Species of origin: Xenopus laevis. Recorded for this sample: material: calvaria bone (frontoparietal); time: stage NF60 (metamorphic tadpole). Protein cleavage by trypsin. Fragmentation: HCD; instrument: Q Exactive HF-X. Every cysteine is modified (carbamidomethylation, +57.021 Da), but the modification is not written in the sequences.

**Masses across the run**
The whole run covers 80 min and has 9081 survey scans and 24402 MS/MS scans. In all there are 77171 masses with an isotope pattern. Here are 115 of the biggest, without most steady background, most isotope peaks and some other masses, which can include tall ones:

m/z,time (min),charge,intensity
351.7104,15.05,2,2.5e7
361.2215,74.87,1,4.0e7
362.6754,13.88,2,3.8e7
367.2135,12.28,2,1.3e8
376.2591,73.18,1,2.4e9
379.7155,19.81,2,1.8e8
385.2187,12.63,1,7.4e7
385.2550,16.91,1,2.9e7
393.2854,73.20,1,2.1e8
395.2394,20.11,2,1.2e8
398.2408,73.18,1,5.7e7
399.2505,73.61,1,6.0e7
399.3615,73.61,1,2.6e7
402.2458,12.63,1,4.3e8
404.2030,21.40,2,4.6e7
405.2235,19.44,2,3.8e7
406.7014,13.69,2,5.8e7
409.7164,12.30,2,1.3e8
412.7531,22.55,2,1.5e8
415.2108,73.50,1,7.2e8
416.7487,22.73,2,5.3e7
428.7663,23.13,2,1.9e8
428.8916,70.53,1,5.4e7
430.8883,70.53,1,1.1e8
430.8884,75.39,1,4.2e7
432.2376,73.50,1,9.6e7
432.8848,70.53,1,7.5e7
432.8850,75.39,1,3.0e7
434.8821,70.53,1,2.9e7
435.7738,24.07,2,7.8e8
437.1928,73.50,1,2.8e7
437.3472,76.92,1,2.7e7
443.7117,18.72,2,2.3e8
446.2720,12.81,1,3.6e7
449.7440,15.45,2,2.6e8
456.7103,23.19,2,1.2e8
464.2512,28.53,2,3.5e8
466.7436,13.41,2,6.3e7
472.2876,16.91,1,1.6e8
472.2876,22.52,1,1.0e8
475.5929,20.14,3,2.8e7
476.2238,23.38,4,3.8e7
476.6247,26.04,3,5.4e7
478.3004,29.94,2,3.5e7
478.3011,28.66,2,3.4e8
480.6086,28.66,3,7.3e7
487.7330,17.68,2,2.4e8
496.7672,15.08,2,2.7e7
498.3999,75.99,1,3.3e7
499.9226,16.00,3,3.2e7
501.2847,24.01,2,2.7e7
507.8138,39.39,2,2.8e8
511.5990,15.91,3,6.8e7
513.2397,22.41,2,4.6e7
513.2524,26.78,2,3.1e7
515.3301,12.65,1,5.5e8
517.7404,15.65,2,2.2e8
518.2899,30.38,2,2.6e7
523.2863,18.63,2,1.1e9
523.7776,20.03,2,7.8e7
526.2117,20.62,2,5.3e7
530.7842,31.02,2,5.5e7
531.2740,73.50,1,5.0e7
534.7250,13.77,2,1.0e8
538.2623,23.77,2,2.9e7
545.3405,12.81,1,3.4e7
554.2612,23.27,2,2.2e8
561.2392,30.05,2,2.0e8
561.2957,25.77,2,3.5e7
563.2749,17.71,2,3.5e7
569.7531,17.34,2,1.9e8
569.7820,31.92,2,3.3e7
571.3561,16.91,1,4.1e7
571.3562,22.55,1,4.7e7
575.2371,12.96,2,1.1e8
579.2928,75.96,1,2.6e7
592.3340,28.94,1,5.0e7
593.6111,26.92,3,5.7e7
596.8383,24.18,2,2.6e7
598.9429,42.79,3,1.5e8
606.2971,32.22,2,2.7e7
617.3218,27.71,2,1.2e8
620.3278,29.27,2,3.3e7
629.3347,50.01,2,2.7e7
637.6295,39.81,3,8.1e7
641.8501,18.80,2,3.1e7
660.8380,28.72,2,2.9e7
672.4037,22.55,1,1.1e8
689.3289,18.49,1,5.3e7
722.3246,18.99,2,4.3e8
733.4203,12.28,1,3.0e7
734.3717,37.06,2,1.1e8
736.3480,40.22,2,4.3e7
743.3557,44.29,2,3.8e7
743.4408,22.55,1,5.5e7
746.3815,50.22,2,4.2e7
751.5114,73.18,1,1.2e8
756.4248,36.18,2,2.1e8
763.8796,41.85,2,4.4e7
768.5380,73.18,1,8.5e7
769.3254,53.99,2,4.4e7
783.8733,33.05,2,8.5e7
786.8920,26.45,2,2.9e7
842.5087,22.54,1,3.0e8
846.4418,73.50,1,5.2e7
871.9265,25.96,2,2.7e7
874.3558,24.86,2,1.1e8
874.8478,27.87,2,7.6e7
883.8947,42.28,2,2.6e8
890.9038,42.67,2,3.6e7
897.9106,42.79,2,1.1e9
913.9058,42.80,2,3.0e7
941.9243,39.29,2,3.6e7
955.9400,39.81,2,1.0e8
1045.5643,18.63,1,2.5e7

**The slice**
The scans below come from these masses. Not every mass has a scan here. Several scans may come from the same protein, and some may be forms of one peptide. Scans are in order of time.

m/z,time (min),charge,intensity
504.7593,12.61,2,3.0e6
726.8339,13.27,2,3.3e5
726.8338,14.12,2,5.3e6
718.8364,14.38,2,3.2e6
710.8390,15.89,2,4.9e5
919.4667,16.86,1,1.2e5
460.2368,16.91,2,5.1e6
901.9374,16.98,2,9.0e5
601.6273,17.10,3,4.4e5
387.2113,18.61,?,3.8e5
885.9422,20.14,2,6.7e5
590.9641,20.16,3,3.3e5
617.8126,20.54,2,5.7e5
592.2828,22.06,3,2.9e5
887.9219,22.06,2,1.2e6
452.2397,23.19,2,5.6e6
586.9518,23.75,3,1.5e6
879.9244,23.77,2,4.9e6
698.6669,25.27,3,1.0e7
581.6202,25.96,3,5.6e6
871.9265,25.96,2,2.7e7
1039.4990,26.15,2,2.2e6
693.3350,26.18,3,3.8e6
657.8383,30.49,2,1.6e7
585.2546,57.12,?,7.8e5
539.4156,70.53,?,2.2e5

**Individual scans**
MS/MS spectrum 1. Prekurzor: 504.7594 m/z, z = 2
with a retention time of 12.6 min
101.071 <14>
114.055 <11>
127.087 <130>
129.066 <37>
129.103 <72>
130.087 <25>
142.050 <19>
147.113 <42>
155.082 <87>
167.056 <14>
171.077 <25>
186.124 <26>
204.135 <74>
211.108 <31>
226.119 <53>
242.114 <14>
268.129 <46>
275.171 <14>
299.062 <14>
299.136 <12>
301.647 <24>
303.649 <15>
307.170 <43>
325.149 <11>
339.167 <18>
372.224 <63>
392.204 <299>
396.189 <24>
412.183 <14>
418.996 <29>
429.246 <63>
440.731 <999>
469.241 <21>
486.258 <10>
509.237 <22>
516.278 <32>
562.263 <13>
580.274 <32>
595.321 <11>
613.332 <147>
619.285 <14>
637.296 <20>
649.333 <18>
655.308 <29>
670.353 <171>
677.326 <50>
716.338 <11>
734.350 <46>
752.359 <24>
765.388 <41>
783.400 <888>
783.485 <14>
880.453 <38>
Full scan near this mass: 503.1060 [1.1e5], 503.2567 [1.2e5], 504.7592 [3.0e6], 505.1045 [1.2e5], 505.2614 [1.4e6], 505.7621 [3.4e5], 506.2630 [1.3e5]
Peak annotations: y1-H2O (129.103), y1-NH3 (130.087), y1 (147.113), y2-H2O (186.124), y2 (204.135), int(GPA) (226.119), b3 (242.114), y3 (275.171), int(GPSG) (299.136), y7^2 (307.170), b4 (339.167), y4 (372.224), b5 (396.189), y5 (429.246), y6 (516.278), b7-H2O (562.263), b7 (580.274), y7-H2O (595.321), y7 (613.332), b8-H2O (619.285), b8 (637.296), y8 (670.353), b9-H2O (716.338), b9 (734.350)
Best hit: SGPPGPSGPAGK 99%
Protein: Collagen alpha-1(II) chain (col1a1.L, A0A1L8ESC0)

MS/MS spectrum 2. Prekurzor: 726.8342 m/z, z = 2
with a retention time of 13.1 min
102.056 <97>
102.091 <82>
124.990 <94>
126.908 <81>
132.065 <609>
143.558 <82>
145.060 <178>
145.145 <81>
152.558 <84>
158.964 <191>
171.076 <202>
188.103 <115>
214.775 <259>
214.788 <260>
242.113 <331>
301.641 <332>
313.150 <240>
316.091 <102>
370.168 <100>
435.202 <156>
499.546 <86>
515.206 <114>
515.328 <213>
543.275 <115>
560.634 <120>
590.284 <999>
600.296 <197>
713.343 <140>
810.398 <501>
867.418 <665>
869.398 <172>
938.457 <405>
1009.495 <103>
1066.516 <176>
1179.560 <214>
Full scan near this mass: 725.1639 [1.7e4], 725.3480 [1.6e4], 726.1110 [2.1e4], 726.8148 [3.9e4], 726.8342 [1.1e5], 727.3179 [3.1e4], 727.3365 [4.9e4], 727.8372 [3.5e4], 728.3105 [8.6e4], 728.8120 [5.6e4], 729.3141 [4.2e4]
Peak annotations: imm E (102.056), b2 (145.060), int(P(ox)G) (171.076), int(P(ox)GA) (242.113), int(P(ox)GAA) (313.150), int(P(ox)GAAG) (370.168), b6 (515.206), y5 (543.275), y13^2 (590.284), y6 (600.296), y7 (713.343), y8 (810.398), y9 (867.418), y10 (938.457), y11 (1009.495), y12 (1066.516), y13 (1179.560)
Best hit: SGEP(ox)GAAGPP(ox)GPP(ox)GEK 70%
Protein: Collagen alpha-1(II) chain (col1a1.L, A0A1L8ESC0), if the peptide is right

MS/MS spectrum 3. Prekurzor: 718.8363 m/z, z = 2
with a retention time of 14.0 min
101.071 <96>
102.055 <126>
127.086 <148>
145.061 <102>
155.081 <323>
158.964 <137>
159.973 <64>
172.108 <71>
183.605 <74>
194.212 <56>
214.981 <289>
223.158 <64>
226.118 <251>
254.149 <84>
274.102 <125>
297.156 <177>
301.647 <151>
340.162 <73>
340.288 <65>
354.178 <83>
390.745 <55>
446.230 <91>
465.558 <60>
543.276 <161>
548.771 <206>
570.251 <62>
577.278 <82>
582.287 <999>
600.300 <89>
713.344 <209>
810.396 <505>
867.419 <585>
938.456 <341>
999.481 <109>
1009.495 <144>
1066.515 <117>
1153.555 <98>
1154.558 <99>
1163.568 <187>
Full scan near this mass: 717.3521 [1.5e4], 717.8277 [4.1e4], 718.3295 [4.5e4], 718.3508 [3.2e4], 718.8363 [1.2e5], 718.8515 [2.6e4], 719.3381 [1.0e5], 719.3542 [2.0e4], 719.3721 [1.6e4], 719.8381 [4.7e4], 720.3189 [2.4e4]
Peak annotations: imm E (102.055), int(PG-CO) (127.086), b2 (145.061), int(PG) (155.081), int(PGA) (226.118), b3 (274.102), int(PGAA) (297.156), int(PGAAG) (354.178), y5 (543.276), b7 (570.251), y13^2 (582.287), y6 (600.300), y7 (713.344), y8 (810.396), y9 (867.419), y10 (938.456), y11 (1009.495), y12 (1066.515), y13 (1163.568)
Best hit: SGEPGAAGPP(ox)GPP(ox)GEK 75%
Protein: Collagen alpha-1(II) chain (col1a1.L, A0A1L8ESC0), if the peptide is right

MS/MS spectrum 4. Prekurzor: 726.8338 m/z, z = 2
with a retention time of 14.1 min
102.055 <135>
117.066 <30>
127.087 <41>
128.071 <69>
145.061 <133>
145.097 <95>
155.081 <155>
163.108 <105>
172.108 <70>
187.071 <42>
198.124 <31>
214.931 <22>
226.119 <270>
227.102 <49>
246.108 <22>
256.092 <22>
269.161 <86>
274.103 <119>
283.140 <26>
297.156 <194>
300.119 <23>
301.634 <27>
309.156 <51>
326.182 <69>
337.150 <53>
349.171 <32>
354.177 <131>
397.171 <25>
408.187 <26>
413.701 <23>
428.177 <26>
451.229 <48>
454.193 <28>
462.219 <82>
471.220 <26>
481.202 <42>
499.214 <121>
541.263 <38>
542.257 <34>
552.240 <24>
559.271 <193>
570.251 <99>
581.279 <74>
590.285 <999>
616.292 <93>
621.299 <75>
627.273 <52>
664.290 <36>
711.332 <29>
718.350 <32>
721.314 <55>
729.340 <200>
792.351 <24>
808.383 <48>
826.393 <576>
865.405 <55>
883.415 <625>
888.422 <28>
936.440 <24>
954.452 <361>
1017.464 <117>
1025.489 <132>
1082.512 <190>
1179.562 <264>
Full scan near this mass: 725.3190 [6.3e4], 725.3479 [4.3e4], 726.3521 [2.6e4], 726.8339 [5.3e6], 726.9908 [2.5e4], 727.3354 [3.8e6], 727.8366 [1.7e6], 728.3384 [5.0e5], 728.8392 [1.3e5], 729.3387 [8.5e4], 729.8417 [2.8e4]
Peak annotations: nothing assigned
Best hit: unidentified

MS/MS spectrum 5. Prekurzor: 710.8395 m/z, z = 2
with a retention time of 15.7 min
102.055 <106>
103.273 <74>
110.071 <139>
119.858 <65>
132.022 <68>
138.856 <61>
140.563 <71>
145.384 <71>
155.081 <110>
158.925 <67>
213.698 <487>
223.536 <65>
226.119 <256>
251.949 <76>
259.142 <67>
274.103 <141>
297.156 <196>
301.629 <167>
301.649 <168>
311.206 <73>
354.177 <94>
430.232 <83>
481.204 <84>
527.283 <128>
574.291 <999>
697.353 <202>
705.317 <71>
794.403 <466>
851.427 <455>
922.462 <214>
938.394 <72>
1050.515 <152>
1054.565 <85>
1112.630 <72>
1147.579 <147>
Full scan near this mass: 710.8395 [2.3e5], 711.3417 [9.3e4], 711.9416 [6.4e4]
Peak annotations: imm E (102.055), int(PG) (155.081), int(PGA) (226.119), b3 (274.103), int(PGAA) (297.156), int(PGAAG) (354.177), y4 (430.232), b6-H2O (481.204), y5 (527.283), y13^2 (574.291), y7 (697.353), y8 (794.403), y9 (851.427), y10 (922.462), y12 (1050.515), y13 (1147.579)
Best hit: SGEPGAAGPP(ox)GPPGEK 70%
Protein: Collagen alpha-1(II) chain (col1a1.L, A0A1L8ESC0), if the peptide is right

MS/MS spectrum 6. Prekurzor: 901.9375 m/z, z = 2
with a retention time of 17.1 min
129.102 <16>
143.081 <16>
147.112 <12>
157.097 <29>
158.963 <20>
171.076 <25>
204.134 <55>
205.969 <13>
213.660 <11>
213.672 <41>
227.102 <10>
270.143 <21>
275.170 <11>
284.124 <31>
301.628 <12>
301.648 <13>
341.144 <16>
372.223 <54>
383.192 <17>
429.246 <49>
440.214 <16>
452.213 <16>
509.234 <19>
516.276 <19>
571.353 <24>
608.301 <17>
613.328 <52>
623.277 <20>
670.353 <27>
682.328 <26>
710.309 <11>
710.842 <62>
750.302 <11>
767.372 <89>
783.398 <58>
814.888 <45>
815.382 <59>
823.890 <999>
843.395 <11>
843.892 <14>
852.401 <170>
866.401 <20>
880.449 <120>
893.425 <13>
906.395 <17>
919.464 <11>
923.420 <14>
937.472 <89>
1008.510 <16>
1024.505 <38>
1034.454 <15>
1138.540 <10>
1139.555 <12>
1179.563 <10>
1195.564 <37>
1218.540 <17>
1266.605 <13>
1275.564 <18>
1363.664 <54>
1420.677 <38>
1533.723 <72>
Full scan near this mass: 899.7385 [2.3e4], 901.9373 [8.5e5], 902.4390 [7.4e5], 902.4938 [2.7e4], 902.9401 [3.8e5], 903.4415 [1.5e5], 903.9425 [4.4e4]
Relative to scan 1, this peptide measures about 794.36 Da heavier. Recurring here: that scan's y1, y2, y3, y4, y5, y6, y7 and y8.
Peak annotations: a2 (129.102), int(GP(ox)-CO) (143.081), y1 (147.112), b2 (157.097), int(GP(ox)) (171.076), y2 (204.134), int(P(ox)P(ox)) (227.102), b3 (270.143), y3 (275.170), int(GP(ox)P(ox)) (284.124), int(GP(ox)P(ox)G) (341.144), y4 (372.223), b4 (383.192), y5 (429.246), b5 (440.214), int(P(ox)P(ox)GPA) (452.213), int(P(ox)P(ox)GPAG) (509.234), y6 (516.276), b7 (608.301), y7 (613.328), y8 (670.353), y16^2 (682.328), y17^2 (710.842), y18^2 (767.372), y9 (783.398), y19-H2O^2 (814.888), y19-NH3^2 (815.382), y19^2 (823.890), y20-H2O^2 (843.395), y20-NH3^2 (843.892), y20^2 (852.401), b10 (866.401), y10 (880.449), precursor-NH3^2 (893.425), b11-NH3 (906.395), y11-H2O (919.464), b11 (923.420), y11 (937.472), y12 (1024.505), y13 (1138.540), y14 (1195.564), y15 (1266.605), y16 (1363.664), y17 (1420.677), y18 (1533.723)
Best hit: VGP(ox)P(ox)GPAGNSGPP(ox)GPSGPAGK 90%
Protein: Collagen alpha-1(II) chain (col1a1.L, A0A1L8ESC0)

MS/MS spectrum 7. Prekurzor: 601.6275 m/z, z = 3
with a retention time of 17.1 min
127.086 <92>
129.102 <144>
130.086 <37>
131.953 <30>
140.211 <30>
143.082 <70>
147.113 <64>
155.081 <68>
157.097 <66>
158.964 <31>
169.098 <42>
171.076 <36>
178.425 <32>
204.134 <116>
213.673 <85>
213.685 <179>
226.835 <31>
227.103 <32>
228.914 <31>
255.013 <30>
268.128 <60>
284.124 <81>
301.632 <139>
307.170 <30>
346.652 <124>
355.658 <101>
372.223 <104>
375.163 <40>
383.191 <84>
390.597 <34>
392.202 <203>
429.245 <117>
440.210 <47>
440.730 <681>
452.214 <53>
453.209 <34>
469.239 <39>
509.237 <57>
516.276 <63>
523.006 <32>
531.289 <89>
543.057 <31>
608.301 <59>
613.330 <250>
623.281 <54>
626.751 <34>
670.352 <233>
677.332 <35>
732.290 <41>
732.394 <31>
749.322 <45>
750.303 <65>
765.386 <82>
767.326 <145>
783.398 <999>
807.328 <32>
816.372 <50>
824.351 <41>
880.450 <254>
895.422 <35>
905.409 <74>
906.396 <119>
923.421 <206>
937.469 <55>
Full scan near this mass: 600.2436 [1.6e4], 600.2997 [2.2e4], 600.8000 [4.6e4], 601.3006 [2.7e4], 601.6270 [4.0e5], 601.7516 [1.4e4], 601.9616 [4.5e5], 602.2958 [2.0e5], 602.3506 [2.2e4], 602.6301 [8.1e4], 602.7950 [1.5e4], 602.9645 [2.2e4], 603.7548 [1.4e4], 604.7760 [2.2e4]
Same neutral mass as scan 6, at another charge and at about the same time. Recurring here: that scan's y4, y5, y6, y7, y8, y9, y10 and y11.
Peak annotations: int(GP-CO) (127.086), a2 (129.102), y1-NH3 (130.086), int(GP(ox)-CO) (143.082), y1 (147.113), int(GP) (155.081), b2 (157.097), int(PA) (169.098), int(GP(ox)) (171.076), y2 (204.134), int(P(ox)P(ox)) (227.103), int(P(ox)GP) (268.128), int(GP(ox)P(ox)) (284.124), y7^2 (307.170), y4 (372.223), b4 (383.191), y9^2 (392.202), y5 (429.245), b5 (440.210), y10^2 (440.730), int(P(ox)P(ox)GPA) (452.214), y11^2 (469.239), int(P(ox)P(ox)GPAG) (509.237), y6 (516.276), b7 (608.301), y7 (613.330), y8 (670.352), y9-H2O (765.386), y9 (783.398), y10 (880.450), a11 (895.422), b11-H2O (905.409), b11-NH3 (906.396), b11 (923.421), y11 (937.469)
Best hit: VGP(ox)P(ox)GPAGNSGPP(ox)GPSGPAGK 65%; or VGPP(ox)GP(ox)AGNSGPP(ox)GPSGPAGK 5%
The peaks do not settle the modification site.
Protein: Collagen alpha-1(II) chain (col1a1.L, A0A1L8ESC0), if the peptide is right

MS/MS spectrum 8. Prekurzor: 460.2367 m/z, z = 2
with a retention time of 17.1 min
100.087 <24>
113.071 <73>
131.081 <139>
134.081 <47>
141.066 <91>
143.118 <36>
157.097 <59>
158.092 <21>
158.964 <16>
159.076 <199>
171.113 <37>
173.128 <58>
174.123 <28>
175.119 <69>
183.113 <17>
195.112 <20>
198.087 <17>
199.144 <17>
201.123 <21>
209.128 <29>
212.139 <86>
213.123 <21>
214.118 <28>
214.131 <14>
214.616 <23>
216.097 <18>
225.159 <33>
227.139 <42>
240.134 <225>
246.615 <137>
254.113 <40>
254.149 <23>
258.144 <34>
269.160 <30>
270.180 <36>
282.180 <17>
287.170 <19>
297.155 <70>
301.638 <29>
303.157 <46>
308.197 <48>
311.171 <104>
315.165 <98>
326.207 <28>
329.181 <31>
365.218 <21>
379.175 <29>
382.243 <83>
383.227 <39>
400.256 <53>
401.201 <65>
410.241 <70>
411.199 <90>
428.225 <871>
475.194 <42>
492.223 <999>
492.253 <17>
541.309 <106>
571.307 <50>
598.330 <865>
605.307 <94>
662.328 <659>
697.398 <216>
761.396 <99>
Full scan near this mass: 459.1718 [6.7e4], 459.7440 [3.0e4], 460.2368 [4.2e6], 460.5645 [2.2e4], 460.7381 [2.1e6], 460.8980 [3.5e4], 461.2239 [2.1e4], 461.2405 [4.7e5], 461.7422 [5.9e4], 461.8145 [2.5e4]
Peak annotations: a2 (131.081), b2-H2O (141.066), int(GL-CO) (143.118), int(VG) (157.097), y1-NH3 (158.092), b2 (159.076), int(GL) (171.113), int(TV-CO) (173.128), y1 (175.119), int(TV-H2O) (183.113), int(LP(ox)-CO) (199.144), int(TV) (201.123), y4-CH4SO^2 (214.616), int(LP(ox)) (227.139), b3-H2O (240.134), y4^2 (246.615), b3 (258.144), int(VGL) (270.180), a4 (287.170), b4-H2O (297.155), y5^2 (303.157), b4 (315.165), y3 (379.175), int(VGLP(ox)) (383.227), b5-H2O (410.241), y4-CH4SO (428.225), y4-NH3 (475.194), y4 (492.223), y5-CH4SO (541.309), y6-CH4SO (598.330), y5 (605.307), y6 (662.328), y7-CH4SO (697.398), y7 (761.396)
Best hit: GTVGLP(ox)GM(ox)R 90%
Protein: Collagen alpha-1(II) chain (col1a1.L, A0A1L8ESC0)

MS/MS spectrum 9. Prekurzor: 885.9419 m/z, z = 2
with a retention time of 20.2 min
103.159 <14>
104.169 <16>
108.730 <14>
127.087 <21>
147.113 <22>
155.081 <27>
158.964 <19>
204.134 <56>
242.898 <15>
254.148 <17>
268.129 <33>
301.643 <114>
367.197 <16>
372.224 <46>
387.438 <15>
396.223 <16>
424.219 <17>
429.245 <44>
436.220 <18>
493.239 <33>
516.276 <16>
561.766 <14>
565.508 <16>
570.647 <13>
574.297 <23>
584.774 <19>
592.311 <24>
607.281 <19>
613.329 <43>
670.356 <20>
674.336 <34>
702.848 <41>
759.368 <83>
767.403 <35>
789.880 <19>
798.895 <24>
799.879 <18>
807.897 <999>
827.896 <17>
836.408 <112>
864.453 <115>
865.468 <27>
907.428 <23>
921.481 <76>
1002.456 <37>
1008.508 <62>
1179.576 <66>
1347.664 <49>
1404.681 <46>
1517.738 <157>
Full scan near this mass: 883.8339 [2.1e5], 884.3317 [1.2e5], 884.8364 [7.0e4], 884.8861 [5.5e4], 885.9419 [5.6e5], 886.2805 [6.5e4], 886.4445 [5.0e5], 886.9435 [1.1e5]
Compared with scan 6, this peptide measures about 31.99 Da lighter. Shared peaks include scan 6's y1, y2, y4, y5, y6, y7 and y8. Moved by the same mass, divided by the ion's charge: that scan's y19^2 to 807.897, y20^2 to 836.408.
Peak annotations: int(GP-CO) (127.087), y1 (147.113), int(GP) (155.081), y2 (204.134), b3 (254.148), int(GPP(ox)) (268.129), b4 (367.197), y4 (372.224), a5 (396.223), b5 (424.219), y5 (429.245), int(PP(ox)GPA) (436.220), int(PP(ox)GPAG) (493.239), y6 (516.276), b7-H2O (574.297), b7 (592.311), y7 (613.329), y8 (670.356), y16^2 (674.336), y17^2 (702.848), y18^2 (759.368), y9 (767.403), y19-H2O^2 (798.895), y19^2 (807.897), y20-NH3^2 (827.896), y20^2 (836.408), y10 (864.453), b11 (907.428), y11 (921.481), y12 (1008.508), y14 (1179.576), y16 (1347.664), y17 (1404.681), y18 (1517.738)
Best hit: VGPP(ox)GPAGNSGPPGPSGPAGK 90%
Protein: Collagen alpha-1(II) chain (col1a1.L, A0A1L8ESC0)

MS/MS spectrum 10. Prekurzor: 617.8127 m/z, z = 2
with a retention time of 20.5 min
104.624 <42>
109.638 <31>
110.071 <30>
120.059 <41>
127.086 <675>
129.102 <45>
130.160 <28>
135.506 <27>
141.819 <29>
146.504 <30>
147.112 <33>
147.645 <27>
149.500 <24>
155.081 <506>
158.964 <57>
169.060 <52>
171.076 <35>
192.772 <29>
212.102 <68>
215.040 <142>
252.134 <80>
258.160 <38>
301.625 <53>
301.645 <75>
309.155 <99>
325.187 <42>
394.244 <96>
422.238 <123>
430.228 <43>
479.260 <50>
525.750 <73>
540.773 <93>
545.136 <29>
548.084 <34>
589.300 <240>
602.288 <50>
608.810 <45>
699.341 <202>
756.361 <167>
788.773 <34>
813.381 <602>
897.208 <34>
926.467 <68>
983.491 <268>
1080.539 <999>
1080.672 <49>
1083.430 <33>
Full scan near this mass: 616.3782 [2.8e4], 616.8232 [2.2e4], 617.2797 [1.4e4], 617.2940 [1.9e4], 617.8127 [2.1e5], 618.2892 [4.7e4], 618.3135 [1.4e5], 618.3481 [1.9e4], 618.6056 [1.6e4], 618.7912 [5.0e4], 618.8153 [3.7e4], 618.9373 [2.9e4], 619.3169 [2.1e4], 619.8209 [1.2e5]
Peak annotations: a2 (127.086), b2 (155.081), int(GGP) (212.102), b3 (252.134), b4 (309.155), int(PGLG) (325.187), a5 (394.244), b5 (422.238), b6 (479.260), y12^2 (540.773), y13^2 (589.300), y6 (602.288), precursor-H2O^2 (608.810), y7 (699.341), y8 (756.361), y9 (813.381), y10 (926.467), y11 (983.491), y12 (1080.539)
Best hit: GPPGLGGPPGESGR 99%
Protein: Collagen alpha-1(II) chain (col1a1.L, A0A1L8ESC0)

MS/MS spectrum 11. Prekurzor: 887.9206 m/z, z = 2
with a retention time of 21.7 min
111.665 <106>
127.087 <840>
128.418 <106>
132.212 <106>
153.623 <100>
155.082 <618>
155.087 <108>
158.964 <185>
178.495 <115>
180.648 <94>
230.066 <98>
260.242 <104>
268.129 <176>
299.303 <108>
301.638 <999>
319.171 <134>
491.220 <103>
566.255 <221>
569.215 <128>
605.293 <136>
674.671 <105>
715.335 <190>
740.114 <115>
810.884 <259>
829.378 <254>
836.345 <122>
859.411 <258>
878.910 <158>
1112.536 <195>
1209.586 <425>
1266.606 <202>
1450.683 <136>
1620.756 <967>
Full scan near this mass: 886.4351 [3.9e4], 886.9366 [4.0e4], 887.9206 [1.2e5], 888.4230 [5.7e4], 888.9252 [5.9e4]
Compared with scan 10, the neutral mass is about 540.22 Da heavier. Shared peaks include scan 10's b2. Moved by the same mass, divided by the ion's charge: that scan's y12 to 1620.756 (y18 here), y12^2 to 810.884 (y18^2 here), y13^2 to 859.411 (y19^2 here).
Peak annotations: a2 (127.087), b2 (155.082), b3 (268.129), y3 (319.171), b6-H2O (491.220), b7 (566.255), y13^2 (605.293), y7 (715.335), y18^2 (810.884), y9 (829.378), y19^2 (859.411), precursor-H2O^2 (878.910), y12 (1112.536), y13 (1209.586), y14 (1266.606), y16 (1450.683), y18 (1620.756)
Best hit: GPP(ox)GPSGPP(ox)GLGGPP(ox)GESGR 70%
Protein: Collagen alpha-1(II) chain (col1a1.L, A0A1L8ESC0), if the peptide is right

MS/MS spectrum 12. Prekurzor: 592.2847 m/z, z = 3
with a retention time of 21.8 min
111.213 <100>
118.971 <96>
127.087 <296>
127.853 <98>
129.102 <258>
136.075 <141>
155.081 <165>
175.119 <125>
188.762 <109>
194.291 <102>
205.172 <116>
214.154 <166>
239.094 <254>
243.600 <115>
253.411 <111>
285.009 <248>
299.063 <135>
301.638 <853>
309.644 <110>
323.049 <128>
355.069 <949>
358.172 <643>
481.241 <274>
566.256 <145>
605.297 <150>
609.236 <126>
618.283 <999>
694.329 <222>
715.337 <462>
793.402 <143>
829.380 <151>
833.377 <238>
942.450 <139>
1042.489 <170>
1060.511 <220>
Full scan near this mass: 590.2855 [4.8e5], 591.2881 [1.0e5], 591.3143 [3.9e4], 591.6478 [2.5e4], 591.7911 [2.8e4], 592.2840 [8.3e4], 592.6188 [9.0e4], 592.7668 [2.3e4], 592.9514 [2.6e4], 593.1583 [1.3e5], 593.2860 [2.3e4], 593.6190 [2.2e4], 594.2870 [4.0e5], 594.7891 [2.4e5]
Peak annotations: a2 (127.087), b2 (155.081), y1 (175.119), y6^2 (309.644), y7^2 (358.172), b7 (566.256), y13^2 (605.297), y6 (618.283), y7 (715.337), y9 (829.380), b10 (833.377), b13-H2O (1042.489), b13 (1060.511)
Best hit: GPP(ox)GPSGPP(ox)GLGGPP(ox)GESGR 35%
Protein: Collagen alpha-1(II) chain (col1a1.L, A0A1L8ESC0), if the peptide is right

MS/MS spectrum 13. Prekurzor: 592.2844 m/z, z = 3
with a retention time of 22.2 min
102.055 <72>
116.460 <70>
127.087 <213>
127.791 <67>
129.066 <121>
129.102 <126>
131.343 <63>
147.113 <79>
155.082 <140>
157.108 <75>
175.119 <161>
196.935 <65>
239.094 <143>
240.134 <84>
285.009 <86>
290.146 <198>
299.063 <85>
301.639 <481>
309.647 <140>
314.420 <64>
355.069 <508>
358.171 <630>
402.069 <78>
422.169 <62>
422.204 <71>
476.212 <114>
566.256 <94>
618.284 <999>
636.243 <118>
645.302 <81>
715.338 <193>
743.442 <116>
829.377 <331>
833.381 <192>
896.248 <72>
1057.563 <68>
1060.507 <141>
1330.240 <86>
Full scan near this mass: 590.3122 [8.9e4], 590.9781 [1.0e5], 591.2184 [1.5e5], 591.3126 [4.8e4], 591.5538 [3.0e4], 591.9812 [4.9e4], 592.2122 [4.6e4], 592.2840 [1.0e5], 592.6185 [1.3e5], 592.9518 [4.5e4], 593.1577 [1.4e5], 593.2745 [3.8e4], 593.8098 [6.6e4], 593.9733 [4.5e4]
Peak annotations: imm E (102.055), a2 (127.087), b2 (155.082), y1-H2O (157.108), y1 (175.119), a3 (240.134), y6^2 (309.647), y7^2 (358.171), b5 (422.204), b7 (566.256), y6 (618.284), b8-H2O (645.302), y7 (715.338), y9 (829.377), b10 (833.381), b13 (1060.507)
Best hit: GPP(ox)GPSGPP(ox)GLGGPP(ox)GESGR 35%
Protein: Collagen alpha-1(II) chain (col1a1.L, A0A1L8ESC0), if the peptide is right

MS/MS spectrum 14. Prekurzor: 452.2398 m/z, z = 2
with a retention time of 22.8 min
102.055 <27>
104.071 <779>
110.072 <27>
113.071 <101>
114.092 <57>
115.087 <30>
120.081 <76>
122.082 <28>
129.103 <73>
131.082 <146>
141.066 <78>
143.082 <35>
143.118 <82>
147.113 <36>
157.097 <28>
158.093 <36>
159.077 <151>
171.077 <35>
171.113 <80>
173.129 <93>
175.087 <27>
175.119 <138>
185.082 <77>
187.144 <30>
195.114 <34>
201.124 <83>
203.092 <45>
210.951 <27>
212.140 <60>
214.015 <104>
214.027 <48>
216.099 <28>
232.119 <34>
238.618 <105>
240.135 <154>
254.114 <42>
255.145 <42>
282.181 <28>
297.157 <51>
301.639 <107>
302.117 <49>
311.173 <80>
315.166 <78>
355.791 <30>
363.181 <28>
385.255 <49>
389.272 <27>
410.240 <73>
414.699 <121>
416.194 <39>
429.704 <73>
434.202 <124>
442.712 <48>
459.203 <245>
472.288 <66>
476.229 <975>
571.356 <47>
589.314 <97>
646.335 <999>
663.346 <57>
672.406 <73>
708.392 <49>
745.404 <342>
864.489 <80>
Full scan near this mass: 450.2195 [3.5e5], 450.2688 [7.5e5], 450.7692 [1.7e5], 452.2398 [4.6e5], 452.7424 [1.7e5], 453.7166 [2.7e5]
Relative to scan 8, the neutral mass is about 15.99 Da lighter. The peaks in common include scan 8's b2, b4 and y1. Shifted by that mass, divided by the ion's charge: that scan's y3 to 363.181, y4 to 476.229, y4^2 to 238.618, y5 to 589.314, y6 to 646.335.
Peak annotations: int(VG-CO) (129.103), a2 (131.082), b2-H2O (141.066), int(P(ox)G-CO) (143.082), int(GL-CO) (143.118), int(VG) (157.097), y1-NH3 (158.093), b2 (159.077), int(P(ox)G) (171.077), int(GL) (171.113), int(TV-CO) (173.129), y1 (175.119), int(TV) (201.124), y4^2 (238.618), b3-H2O (240.135), b4-H2O (297.157), int(P(ox)GM) (302.117), b4 (315.166), y3 (363.181), b5-H2O (410.240), y4-NH3 (459.203), y4 (476.229), y5 (589.314), y6 (646.335), y7 (745.404)
Best hit: GTVGLP(ox)GMR 90%
Protein: Collagen alpha-1(II) chain (col1a1.L, A0A1L8ESC0)

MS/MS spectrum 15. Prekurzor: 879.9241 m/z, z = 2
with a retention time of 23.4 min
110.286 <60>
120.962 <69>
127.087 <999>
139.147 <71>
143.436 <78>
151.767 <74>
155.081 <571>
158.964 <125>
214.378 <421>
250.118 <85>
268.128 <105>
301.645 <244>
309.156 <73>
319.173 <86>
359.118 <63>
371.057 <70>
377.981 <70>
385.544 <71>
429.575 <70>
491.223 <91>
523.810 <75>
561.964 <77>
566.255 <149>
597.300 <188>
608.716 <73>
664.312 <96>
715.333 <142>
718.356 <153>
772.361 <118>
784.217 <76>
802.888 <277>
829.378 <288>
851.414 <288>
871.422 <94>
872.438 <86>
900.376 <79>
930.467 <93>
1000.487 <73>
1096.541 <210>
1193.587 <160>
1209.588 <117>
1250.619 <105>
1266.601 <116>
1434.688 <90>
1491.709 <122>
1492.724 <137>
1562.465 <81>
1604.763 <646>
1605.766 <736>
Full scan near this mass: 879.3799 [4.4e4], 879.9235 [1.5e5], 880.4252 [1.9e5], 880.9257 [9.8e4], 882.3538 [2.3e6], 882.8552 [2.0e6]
Compared with scan 10, the neutral mass is about 524.22 Da heavier. Recurring here: scan 10's b2. Shifted by that mass, divided by the ion's charge: that scan's y12 to 1604.763 (y18 here), y12^2 to 802.888 (y18^2 here), y13^2 to 851.414 (y19^2 here).
Peak annotations: a2 (127.087), b2 (155.081), b3-H2O (250.118), b3 (268.128), int(GPPG) (309.156), y3 (319.173), b6-H2O (491.223), b7 (566.255), y13^2 (597.300), y7 (715.333), y8 (772.361), y18^2 (802.888), y9 (829.378), y19^2 (851.414), precursor-NH3^2 (871.422), b11 (930.467), y12 (1096.541), y13 (1193.587), y14 (1250.619), y16 (1434.688), y17 (1491.709), y17 isotope (1492.724), y18 (1604.763), y18 isotope (1605.766)
Best hit: GPP(ox)GPSGPPGLGGPP(ox)GESGR 70%
Protein: Collagen alpha-1(II) chain (col1a1.L, A0A1L8ESC0), if the peptide is right

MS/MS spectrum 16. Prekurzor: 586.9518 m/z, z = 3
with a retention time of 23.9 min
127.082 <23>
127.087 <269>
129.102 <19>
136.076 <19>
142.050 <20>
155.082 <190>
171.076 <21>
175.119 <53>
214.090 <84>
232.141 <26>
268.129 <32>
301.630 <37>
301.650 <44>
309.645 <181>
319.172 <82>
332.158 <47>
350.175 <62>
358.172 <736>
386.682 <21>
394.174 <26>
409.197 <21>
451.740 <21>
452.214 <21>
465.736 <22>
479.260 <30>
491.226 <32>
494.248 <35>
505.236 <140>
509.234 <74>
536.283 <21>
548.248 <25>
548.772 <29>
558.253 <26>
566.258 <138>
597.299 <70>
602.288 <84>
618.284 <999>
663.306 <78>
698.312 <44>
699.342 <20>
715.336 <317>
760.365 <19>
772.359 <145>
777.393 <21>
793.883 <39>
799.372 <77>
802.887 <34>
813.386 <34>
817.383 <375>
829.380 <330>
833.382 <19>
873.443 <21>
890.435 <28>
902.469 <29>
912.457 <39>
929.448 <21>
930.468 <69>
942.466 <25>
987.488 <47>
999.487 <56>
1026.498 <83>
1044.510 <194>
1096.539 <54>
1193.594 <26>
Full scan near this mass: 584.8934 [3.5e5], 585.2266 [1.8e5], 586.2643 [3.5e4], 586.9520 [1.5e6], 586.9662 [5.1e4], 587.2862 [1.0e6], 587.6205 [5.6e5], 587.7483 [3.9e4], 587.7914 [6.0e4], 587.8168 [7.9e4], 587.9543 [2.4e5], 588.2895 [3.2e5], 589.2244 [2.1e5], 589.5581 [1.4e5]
Peak annotations: a2 (127.087), b2 (155.082), int(P(ox)G) (171.076), y1 (175.119), y2 (232.141), b3 (268.129), y6^2 (309.645), y3 (319.172), y7^2 (358.172), y8^2 (386.682), int(PP(ox)GPS) (452.214), int(PPGLGG) (479.260), b6-H2O (491.226), y5 (505.236), b6 (509.234), b7-H2O (548.248), y12^2 (548.772), b7 (566.258), y13^2 (597.299), y6 (618.284), b8 (663.306), y7-NH3 (698.312), y7 (715.336), b9 (760.365), y8 (772.359), y18-H2O^2 (793.883), b10-H2O (799.372), y18^2 (802.887), b10 (817.383), y9 (829.380), a11 (902.469), b11-H2O (912.457), b11 (930.468), y10 (942.466), b12 (987.488), y11 (999.487), b13-H2O (1026.498), b13 (1044.510), y12 (1096.539), y13 (1193.594)
Best hit: GPP(ox)GPSGPPGLGGPP(ox)GESGR 70%
Protein: Collagen alpha-1(II) chain (col1a1.L, A0A1L8ESC0), if the peptide is right

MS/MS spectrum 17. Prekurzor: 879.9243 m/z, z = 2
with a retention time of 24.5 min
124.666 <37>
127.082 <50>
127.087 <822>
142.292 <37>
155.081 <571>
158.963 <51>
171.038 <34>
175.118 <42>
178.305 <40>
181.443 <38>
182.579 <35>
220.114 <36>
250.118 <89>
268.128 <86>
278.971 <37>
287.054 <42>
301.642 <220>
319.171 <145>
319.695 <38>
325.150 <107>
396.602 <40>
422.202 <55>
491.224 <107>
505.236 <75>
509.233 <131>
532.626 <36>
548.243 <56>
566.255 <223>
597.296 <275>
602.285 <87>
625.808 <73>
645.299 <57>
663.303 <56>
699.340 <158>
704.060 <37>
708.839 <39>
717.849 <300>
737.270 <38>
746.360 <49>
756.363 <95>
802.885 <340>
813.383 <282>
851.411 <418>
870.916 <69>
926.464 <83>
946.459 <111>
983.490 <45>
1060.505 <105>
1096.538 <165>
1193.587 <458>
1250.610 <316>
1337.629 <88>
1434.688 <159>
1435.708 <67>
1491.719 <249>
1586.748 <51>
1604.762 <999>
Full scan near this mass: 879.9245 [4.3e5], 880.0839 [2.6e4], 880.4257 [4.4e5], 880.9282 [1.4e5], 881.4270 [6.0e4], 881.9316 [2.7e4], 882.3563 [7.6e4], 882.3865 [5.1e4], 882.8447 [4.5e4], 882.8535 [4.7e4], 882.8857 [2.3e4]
Against scan 10, the neutral mass is about 524.22 Da heavier. The peaks in common include that scan's b2, y6, y7, y8, y9, y10 and y11. Shifted by that mass, divided by the ion's charge: scan 10's b5 to 946.459 (b11 here), y12 to 1604.762 (y18 here), y12^2 to 802.885 (y18^2 here), y13^2 to 851.411 (y19^2 here).
Peak annotations: a2 (127.087), b2 (155.081), y1 (175.118), b3-H2O (250.118), b3 (268.128), y3 (319.171), b4 (325.150), b5 (422.202), b6-H2O (491.224), y5 (505.236), b6 (509.233), b7-H2O (548.243), b7 (566.255), y13^2 (597.296), y6 (602.285), y14^2 (625.808), b8-H2O (645.299), b8 (663.303), y7 (699.340), y16-H2O^2 (708.839), y16^2 (717.849), y17^2 (746.360), y8 (756.363), y18^2 (802.885), y9 (813.383), y19^2 (851.411), precursor-H2O^2 (870.916), y10 (926.464), b11 (946.459), y11 (983.490), b13 (1060.505), y12 (1096.538), y13 (1193.587), y14 (1250.610), y15 (1337.629), y16 (1434.688), y17 (1491.719), y18-H2O (1586.748), y18 (1604.762)
Best hit: GPP(ox)GPSGPP(ox)GLGGPPGESGR 90%
Protein: Collagen alpha-1(II) chain (col1a1.L, A0A1L8ESC0)

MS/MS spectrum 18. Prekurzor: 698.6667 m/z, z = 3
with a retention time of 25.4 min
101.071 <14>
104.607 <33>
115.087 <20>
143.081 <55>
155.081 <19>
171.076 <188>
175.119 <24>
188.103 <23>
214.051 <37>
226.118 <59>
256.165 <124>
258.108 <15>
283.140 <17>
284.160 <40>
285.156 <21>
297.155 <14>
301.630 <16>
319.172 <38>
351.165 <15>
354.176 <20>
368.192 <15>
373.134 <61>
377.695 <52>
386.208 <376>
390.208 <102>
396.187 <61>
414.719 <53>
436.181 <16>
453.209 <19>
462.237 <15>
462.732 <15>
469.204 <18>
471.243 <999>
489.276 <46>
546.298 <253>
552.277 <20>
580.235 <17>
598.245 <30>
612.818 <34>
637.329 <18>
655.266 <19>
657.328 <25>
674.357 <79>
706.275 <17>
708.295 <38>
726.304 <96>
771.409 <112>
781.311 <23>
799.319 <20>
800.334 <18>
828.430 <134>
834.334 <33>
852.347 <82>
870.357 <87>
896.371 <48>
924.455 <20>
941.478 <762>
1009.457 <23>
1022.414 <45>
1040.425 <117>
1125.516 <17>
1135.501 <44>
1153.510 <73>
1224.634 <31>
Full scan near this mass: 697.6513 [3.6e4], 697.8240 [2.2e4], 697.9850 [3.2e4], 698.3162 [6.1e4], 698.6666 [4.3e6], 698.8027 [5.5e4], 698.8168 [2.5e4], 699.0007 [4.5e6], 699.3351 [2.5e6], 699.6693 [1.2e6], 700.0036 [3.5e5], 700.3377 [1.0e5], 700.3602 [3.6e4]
Peak annotations: imm Q (101.071), int(P(ox)G-CO) (143.081), int(GP) (155.081), int(P(ox)G) (171.076), y1 (175.119), int(PQ) (226.118), b3 (258.108), int(GPQ) (283.140), int(P(ox)GI) (284.160), int(QGV) (285.156), int(PAGA) (297.155), y3 (319.172), int(P(ox)GSD) (373.134), y8-NH3^2 (377.695), y8^2 (386.208), y4 (390.208), int(P(ox)GPQ) (396.187), y9^2 (414.719), int(P(ox)GPQG) (453.209), y10-H2O^2 (462.237), y10-NH3^2 (462.732), y10^2 (471.243), y5 (489.276), y6 (546.298), int(P(ox)GPQGV) (552.277), y13^2 (612.818), y7-NH3 (657.328), y7 (674.357), y8 (771.409), b10-H2O (781.311), b10 (799.319), y9 (828.430), b11-H2O (852.347), b11 (870.357), y10-NH3 (924.455), y10 (941.478), b13-H2O (1022.414), b13 (1040.425), a14 (1125.516), b14-H2O (1135.501), b14 (1153.510), y13 (1224.634)
Best hit: GSP(ox)GSDGPAGAP(ox)GIP(ox)GPQGVAGSR 30%
Protein: Collagen alpha-1(II) chain (col1a1.L, A0A1L8ESC0), if the peptide is right

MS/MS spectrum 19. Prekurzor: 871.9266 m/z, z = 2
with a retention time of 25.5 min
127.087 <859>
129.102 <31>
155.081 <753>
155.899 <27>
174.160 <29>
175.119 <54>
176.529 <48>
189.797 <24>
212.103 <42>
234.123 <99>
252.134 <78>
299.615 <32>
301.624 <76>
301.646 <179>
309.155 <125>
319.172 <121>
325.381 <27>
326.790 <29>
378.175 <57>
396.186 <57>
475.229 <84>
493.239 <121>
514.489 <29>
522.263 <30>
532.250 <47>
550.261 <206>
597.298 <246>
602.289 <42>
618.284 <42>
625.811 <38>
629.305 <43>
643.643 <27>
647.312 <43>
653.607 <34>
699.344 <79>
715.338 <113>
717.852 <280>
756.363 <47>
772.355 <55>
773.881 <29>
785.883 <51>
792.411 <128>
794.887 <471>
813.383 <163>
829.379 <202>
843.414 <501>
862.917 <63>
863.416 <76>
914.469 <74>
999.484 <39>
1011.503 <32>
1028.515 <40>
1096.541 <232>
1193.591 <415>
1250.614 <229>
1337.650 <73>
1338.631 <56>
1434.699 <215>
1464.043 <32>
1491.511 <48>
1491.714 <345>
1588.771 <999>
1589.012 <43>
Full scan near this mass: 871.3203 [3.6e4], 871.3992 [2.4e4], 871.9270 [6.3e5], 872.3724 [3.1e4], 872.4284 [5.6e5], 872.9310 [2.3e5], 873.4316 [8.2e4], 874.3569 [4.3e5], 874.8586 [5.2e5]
Compared with scan 17, this peptide measures about 16.00 Da lighter. The peaks in common include scan 17's y13, y13^2, y14, y14^2, y15, y16, y16^2 and y17. Moved by the same mass: that scan's b3 to 252.134, b4 to 309.155, b6 to 493.239, b7 to 550.261, b8 to 647.312.
Peak annotations: a2 (127.087), b2 (155.081), y1 (175.119), int(GGP) (212.103), b3-H2O (234.123), b3 (252.134), b4 (309.155), y3 (319.172), int(PGPSG) (396.186), b6-H2O (475.229), b6 (493.239), a7 (522.263), b7-H2O (532.250), b7 (550.261), y13^2 (597.298), y6 (618.284), y14^2 (625.811), b8-H2O (629.305), b8 (647.312), y7 (715.338), y16^2 (717.852), y8 (772.355), y18-H2O^2 (785.883), y18^2 (794.887), y9 (829.379), y19^2 (843.414), precursor-H2O^2 (862.917), precursor-NH3^2 (863.416), b11 (914.469), y11 (999.484), b13 (1028.515), y12 (1096.541), y13 (1193.591), y14 (1250.614), y15 (1337.650), y16 (1434.699), y17 (1491.714), y18 (1588.771)
Best hit: GPPGPSGPPGLGGPP(ox)GESGR 70%; or GPPGPSGPPGLGGP(ox)PGESGR 5%
The peaks do not settle the modification site.
Protein: Collagen alpha-1(II) chain (col1a1.L, A0A1L8ESC0), if the peptide is right

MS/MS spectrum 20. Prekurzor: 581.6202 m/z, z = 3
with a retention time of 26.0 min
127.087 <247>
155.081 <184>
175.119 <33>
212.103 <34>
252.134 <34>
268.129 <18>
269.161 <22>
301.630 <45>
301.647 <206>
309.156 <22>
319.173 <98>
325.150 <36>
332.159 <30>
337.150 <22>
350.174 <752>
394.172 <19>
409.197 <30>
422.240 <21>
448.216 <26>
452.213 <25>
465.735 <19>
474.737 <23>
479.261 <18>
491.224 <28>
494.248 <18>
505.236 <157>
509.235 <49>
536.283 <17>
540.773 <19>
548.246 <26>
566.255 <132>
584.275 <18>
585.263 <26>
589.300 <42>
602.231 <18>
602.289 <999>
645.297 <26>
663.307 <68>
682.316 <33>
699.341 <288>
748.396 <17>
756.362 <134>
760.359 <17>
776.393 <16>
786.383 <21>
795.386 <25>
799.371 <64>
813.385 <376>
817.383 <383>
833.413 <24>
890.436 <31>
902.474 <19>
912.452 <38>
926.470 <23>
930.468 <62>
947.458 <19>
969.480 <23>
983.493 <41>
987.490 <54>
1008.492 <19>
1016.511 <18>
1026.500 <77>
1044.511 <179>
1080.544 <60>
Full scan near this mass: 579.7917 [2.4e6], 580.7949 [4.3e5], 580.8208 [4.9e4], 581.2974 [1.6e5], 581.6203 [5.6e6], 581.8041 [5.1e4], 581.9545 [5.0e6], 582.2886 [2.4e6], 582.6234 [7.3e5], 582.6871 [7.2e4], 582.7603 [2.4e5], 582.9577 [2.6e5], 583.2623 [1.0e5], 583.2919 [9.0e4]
Compared with scan 17, the neutral mass is about 16.00 Da lighter. The peaks in common include scan 17's y3, y5, y6, y7, y8, y9, y10 and y11. Shifted by that mass, divided by the ion's charge: scan 17's b11 to 930.468, b13 to 1044.511, y12 to 1080.544, y13^2 to 589.300.
Peak annotations: a2 (127.087), b2 (155.081), y1 (175.119), int(GGP) (212.103), int(GPP) (252.134), b3 (268.129), y6^2 (301.647), int(GPPG) (309.156), y3 (319.173), b4 (325.150), y7^2 (350.174), int(PPGLG) (422.240), y4 (448.216), int(PP(ox)GPS) (452.213), int(PPGLGG) (479.261), b6-H2O (491.224), y5 (505.236), b6 (509.235), y12^2 (540.773), b7-H2O (548.246), b7 (566.255), y6-H2O (584.275), y6-NH3 (585.263), y13^2 (589.300), y6 (602.289), b8-H2O (645.297), b8 (663.307), y7-NH3 (682.316), y7 (699.341), y8 (756.362), b9 (760.359), y18-NH3^2 (786.383), b10-H2O (799.371), y9 (813.385), b10 (817.383), a11 (902.474), b11-H2O (912.452), y10 (926.470), b11 (930.468), b12-H2O (969.480), y11 (983.493), b12 (987.490), a13 (1016.511), b13-H2O (1026.500), b13 (1044.511), y12 (1080.544)
Best hit: GPP(ox)GPSGPPGLGGPPGESGR 70%
Protein: Collagen alpha-1(II) chain (col1a1.L, A0A1L8ESC0), if the peptide is right

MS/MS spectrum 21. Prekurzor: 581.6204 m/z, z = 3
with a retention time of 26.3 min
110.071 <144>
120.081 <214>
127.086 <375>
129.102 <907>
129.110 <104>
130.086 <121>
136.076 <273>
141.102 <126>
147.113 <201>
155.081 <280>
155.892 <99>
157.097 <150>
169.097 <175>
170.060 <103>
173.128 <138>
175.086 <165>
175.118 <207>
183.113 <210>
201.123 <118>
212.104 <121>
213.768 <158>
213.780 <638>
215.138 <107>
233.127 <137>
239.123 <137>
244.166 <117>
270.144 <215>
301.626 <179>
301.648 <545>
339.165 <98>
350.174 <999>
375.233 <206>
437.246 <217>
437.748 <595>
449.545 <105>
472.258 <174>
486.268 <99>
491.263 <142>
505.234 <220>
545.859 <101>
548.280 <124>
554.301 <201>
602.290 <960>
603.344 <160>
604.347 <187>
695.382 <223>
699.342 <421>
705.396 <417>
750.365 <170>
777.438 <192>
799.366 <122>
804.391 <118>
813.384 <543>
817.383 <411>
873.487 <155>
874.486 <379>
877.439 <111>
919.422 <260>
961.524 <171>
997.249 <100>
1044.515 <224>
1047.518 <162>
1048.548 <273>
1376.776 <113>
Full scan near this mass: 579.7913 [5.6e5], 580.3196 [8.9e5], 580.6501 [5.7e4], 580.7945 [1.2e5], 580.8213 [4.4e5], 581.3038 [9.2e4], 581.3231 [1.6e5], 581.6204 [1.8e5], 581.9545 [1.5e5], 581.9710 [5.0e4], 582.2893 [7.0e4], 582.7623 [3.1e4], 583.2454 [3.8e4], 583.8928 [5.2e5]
Peak annotations: a2 (127.086), b2 (155.081), y1 (175.118), int(GGP) (212.104), y6^2 (301.648), int(PSGP) (339.165), y7^2 (350.174), y5 (505.234), y6 (602.290), y7 (699.342), b10-H2O (799.366), y9 (813.384), b10 (817.383), b13 (1044.515)
Best hit: GPP(ox)GPSGPPGLGGPPGESGR 20%; or GPPGPSGPP(ox)GLGGPPGESGR 20%
The peaks do not settle the modification site.
Protein: Collagen alpha-1(II) chain (col1a1.L, A0A1L8ESC0), if the peptide is right

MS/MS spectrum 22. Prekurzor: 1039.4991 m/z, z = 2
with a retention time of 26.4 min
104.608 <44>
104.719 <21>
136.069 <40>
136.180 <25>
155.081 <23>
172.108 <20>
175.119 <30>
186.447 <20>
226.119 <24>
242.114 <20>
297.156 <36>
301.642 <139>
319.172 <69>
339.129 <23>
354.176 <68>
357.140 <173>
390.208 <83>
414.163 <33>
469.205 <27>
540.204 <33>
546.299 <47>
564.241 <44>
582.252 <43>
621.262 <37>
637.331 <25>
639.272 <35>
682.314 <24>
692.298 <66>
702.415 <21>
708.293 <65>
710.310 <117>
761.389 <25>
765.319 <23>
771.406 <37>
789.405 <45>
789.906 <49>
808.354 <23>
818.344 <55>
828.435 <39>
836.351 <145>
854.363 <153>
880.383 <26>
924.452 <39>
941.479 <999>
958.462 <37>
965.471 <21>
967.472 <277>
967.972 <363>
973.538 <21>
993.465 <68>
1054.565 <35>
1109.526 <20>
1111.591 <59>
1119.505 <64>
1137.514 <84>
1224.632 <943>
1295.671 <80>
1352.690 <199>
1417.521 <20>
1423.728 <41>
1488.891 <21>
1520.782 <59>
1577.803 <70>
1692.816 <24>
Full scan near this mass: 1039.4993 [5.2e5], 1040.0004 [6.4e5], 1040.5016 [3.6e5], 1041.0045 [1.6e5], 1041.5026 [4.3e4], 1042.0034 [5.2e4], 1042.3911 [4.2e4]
Peak annotations: int(PG) (155.081), y1 (175.119), int(PQ) (226.119), b3 (242.114), int(PAGA) (297.156), y3 (319.172), int(PGSD) (357.140), y4 (390.208), int(PGSDG) (414.163), b7-H2O (540.204), y6 (546.299), b9-H2O (708.293), b10-H2O (765.319), y8 (771.406), y18^2 (789.405), y18^2 isotope (789.906), y9 (828.435), b11-H2O (836.351), b11 (854.363), y10-NH3 (924.452), y10 (941.479), y22-H2O^2 (958.462), y22^2 (967.472), y22^2 isotope (967.972), y11 (1054.565), a14 (1109.526), y12 (1111.591), b14-H2O (1119.505), b14 (1137.514), y13 (1224.632), y14 (1295.671), y15 (1352.690), y16 (1423.728), y17 (1520.782), y18 (1577.803), y19 (1692.816)
Best hit: GSPGSDGPAGAP(ox)GIP(ox)GPQGVAGSR 90%
Protein: Collagen alpha-1(II) chain (col1a1.L, A0A1L8ESC0)

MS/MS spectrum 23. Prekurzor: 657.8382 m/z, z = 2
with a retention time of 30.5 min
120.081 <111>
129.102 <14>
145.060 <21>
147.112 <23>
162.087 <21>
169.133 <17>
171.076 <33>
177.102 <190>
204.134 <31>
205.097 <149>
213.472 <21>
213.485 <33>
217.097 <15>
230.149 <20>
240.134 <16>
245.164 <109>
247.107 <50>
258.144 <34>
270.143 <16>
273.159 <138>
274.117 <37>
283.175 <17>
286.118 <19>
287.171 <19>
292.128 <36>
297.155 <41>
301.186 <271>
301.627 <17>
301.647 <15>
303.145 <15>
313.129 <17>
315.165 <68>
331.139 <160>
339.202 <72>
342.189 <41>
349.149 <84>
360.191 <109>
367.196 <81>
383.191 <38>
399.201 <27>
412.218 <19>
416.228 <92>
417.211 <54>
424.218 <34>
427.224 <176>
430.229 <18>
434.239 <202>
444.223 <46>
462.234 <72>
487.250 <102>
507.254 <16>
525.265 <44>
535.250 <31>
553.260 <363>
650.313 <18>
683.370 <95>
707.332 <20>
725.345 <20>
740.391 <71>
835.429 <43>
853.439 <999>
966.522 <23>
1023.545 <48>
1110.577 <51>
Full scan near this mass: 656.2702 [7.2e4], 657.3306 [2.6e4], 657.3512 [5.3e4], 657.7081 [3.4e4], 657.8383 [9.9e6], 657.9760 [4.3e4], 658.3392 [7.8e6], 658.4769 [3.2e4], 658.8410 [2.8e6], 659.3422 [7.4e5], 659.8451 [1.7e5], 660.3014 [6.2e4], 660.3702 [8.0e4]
Peak annotations: imm F (120.081), y1-H2O (129.102), int(SG) (145.060), y1 (147.112), int(P(ox)G) (171.076), a2 (177.102), y2 (204.134), b2 (205.097), int(SGL-H2O) (240.134), int(SGL) (258.144), b3-H2O (274.117), y3-H2O (283.175), b3 (292.128), y3 (301.186), b4-H2O (331.139), y7^2 (342.189), b4 (349.149), int(P(ox)GPV) (367.196), int(PVGE) (383.191), y4-H2O (412.218), int(P(ox)GPVG) (424.218), y9^2 (427.224), y4 (430.229), a5 (434.239), b5-H2O (444.223), b5 (462.234), y5 (487.250), int(P(ox)GPVGE) (553.260), y7 (683.370), y8 (740.391), y9-H2O (835.429), y9 (853.439), y10 (966.522), y11 (1023.545), y12 (1110.577)
Best hit: GFSGLP(ox)GPVGEPGK 90%
Protein: Collagen alpha-1(II) chain (col1a1.L, A0A1L8ESC0)

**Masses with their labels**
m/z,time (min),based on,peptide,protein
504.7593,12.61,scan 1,SGPPGPSGPAGK,col1a1.L
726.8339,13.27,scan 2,SGEP(ox)GAAGPP(ox)GPP(ox)GEK (uncertain),"col1a1.L, if the peptide is right"
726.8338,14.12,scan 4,not assigned,-
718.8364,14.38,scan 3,SGEPGAAGPP(ox)GPP(ox)GEK (uncertain),"col1a1.L, if the peptide is right"
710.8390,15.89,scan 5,SGEPGAAGPP(ox)GPPGEK (uncertain),"col1a1.L, if the peptide is right"
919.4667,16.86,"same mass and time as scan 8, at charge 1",GTVGLP(ox)GM(ox)R,col1a1.L
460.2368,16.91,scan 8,GTVGLP(ox)GM(ox)R,col1a1.L
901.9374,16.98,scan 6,VGP(ox)P(ox)GPAGNSGPP(ox)GPSGPAGK,col1a1.L
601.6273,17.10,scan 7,VGP(ox)P(ox)GPAGNSGPP(ox)GPSGPAGK (uncertain),"col1a1.L, if the peptide is right"
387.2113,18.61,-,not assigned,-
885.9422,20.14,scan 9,VGPP(ox)GPAGNSGPPGPSGPAGK,col1a1.L
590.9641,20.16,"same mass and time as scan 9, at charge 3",VGPP(ox)GPAGNSGPPGPSGPAGK,col1a1.L
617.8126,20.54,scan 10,GPPGLGGPPGESGR,col1a1.L
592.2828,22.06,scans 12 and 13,GPP(ox)GPSGPP(ox)GLGGPP(ox)GESGR (only a guess),"col1a1.L, if the peptide is right"
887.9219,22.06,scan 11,GPP(ox)GPSGPP(ox)GLGGPP(ox)GESGR (uncertain),"col1a1.L, if the peptide is right"
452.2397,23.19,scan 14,GTVGLP(ox)GMR,col1a1.L
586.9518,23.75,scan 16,GPP(ox)GPSGPPGLGGPP(ox)GESGR (uncertain),"col1a1.L, if the peptide is right"
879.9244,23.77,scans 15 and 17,GPP(ox)GPSGPP(ox)GLGGPPGESGR,col1a1.L
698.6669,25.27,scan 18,GSP(ox)GSDGPAGAP(ox)GIP(ox)GPQGVAGSR (only a guess),"col1a1.L, if the peptide is right"
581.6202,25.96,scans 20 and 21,GPP(ox)GPSGPPGLGGPPGESGR (uncertain),"col1a1.L, if the peptide is right"
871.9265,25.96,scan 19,GPPGPSGPPGLGGPP(ox)GESGR (uncertain),"col1a1.L, if the peptide is right"
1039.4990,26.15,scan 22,GSPGSDGPAGAP(ox)GIP(ox)GPQGVAGSR,col1a1.L
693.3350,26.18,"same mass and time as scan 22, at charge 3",GSPGSDGPAGAP(ox)GIP(ox)GPQGVAGSR,col1a1.L
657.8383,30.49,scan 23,GFSGLP(ox)GPVGEPGK,col1a1.L
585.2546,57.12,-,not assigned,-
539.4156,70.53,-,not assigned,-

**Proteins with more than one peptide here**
- Scans 1, 6, 8, 9, 10, 14, 17, 22 and 23: 7 peptides of Collagen alpha-1(II) chain (col1a1.L, A0A1L8ESC0). These scans cover residues 869-889, 921-953, 957-970 and 981-1000 of its 1449 residues. Scans 2, 3, 5, 7, 11, 12, 13, 15, 16, 18, 19, 20 and 21 may belong here too.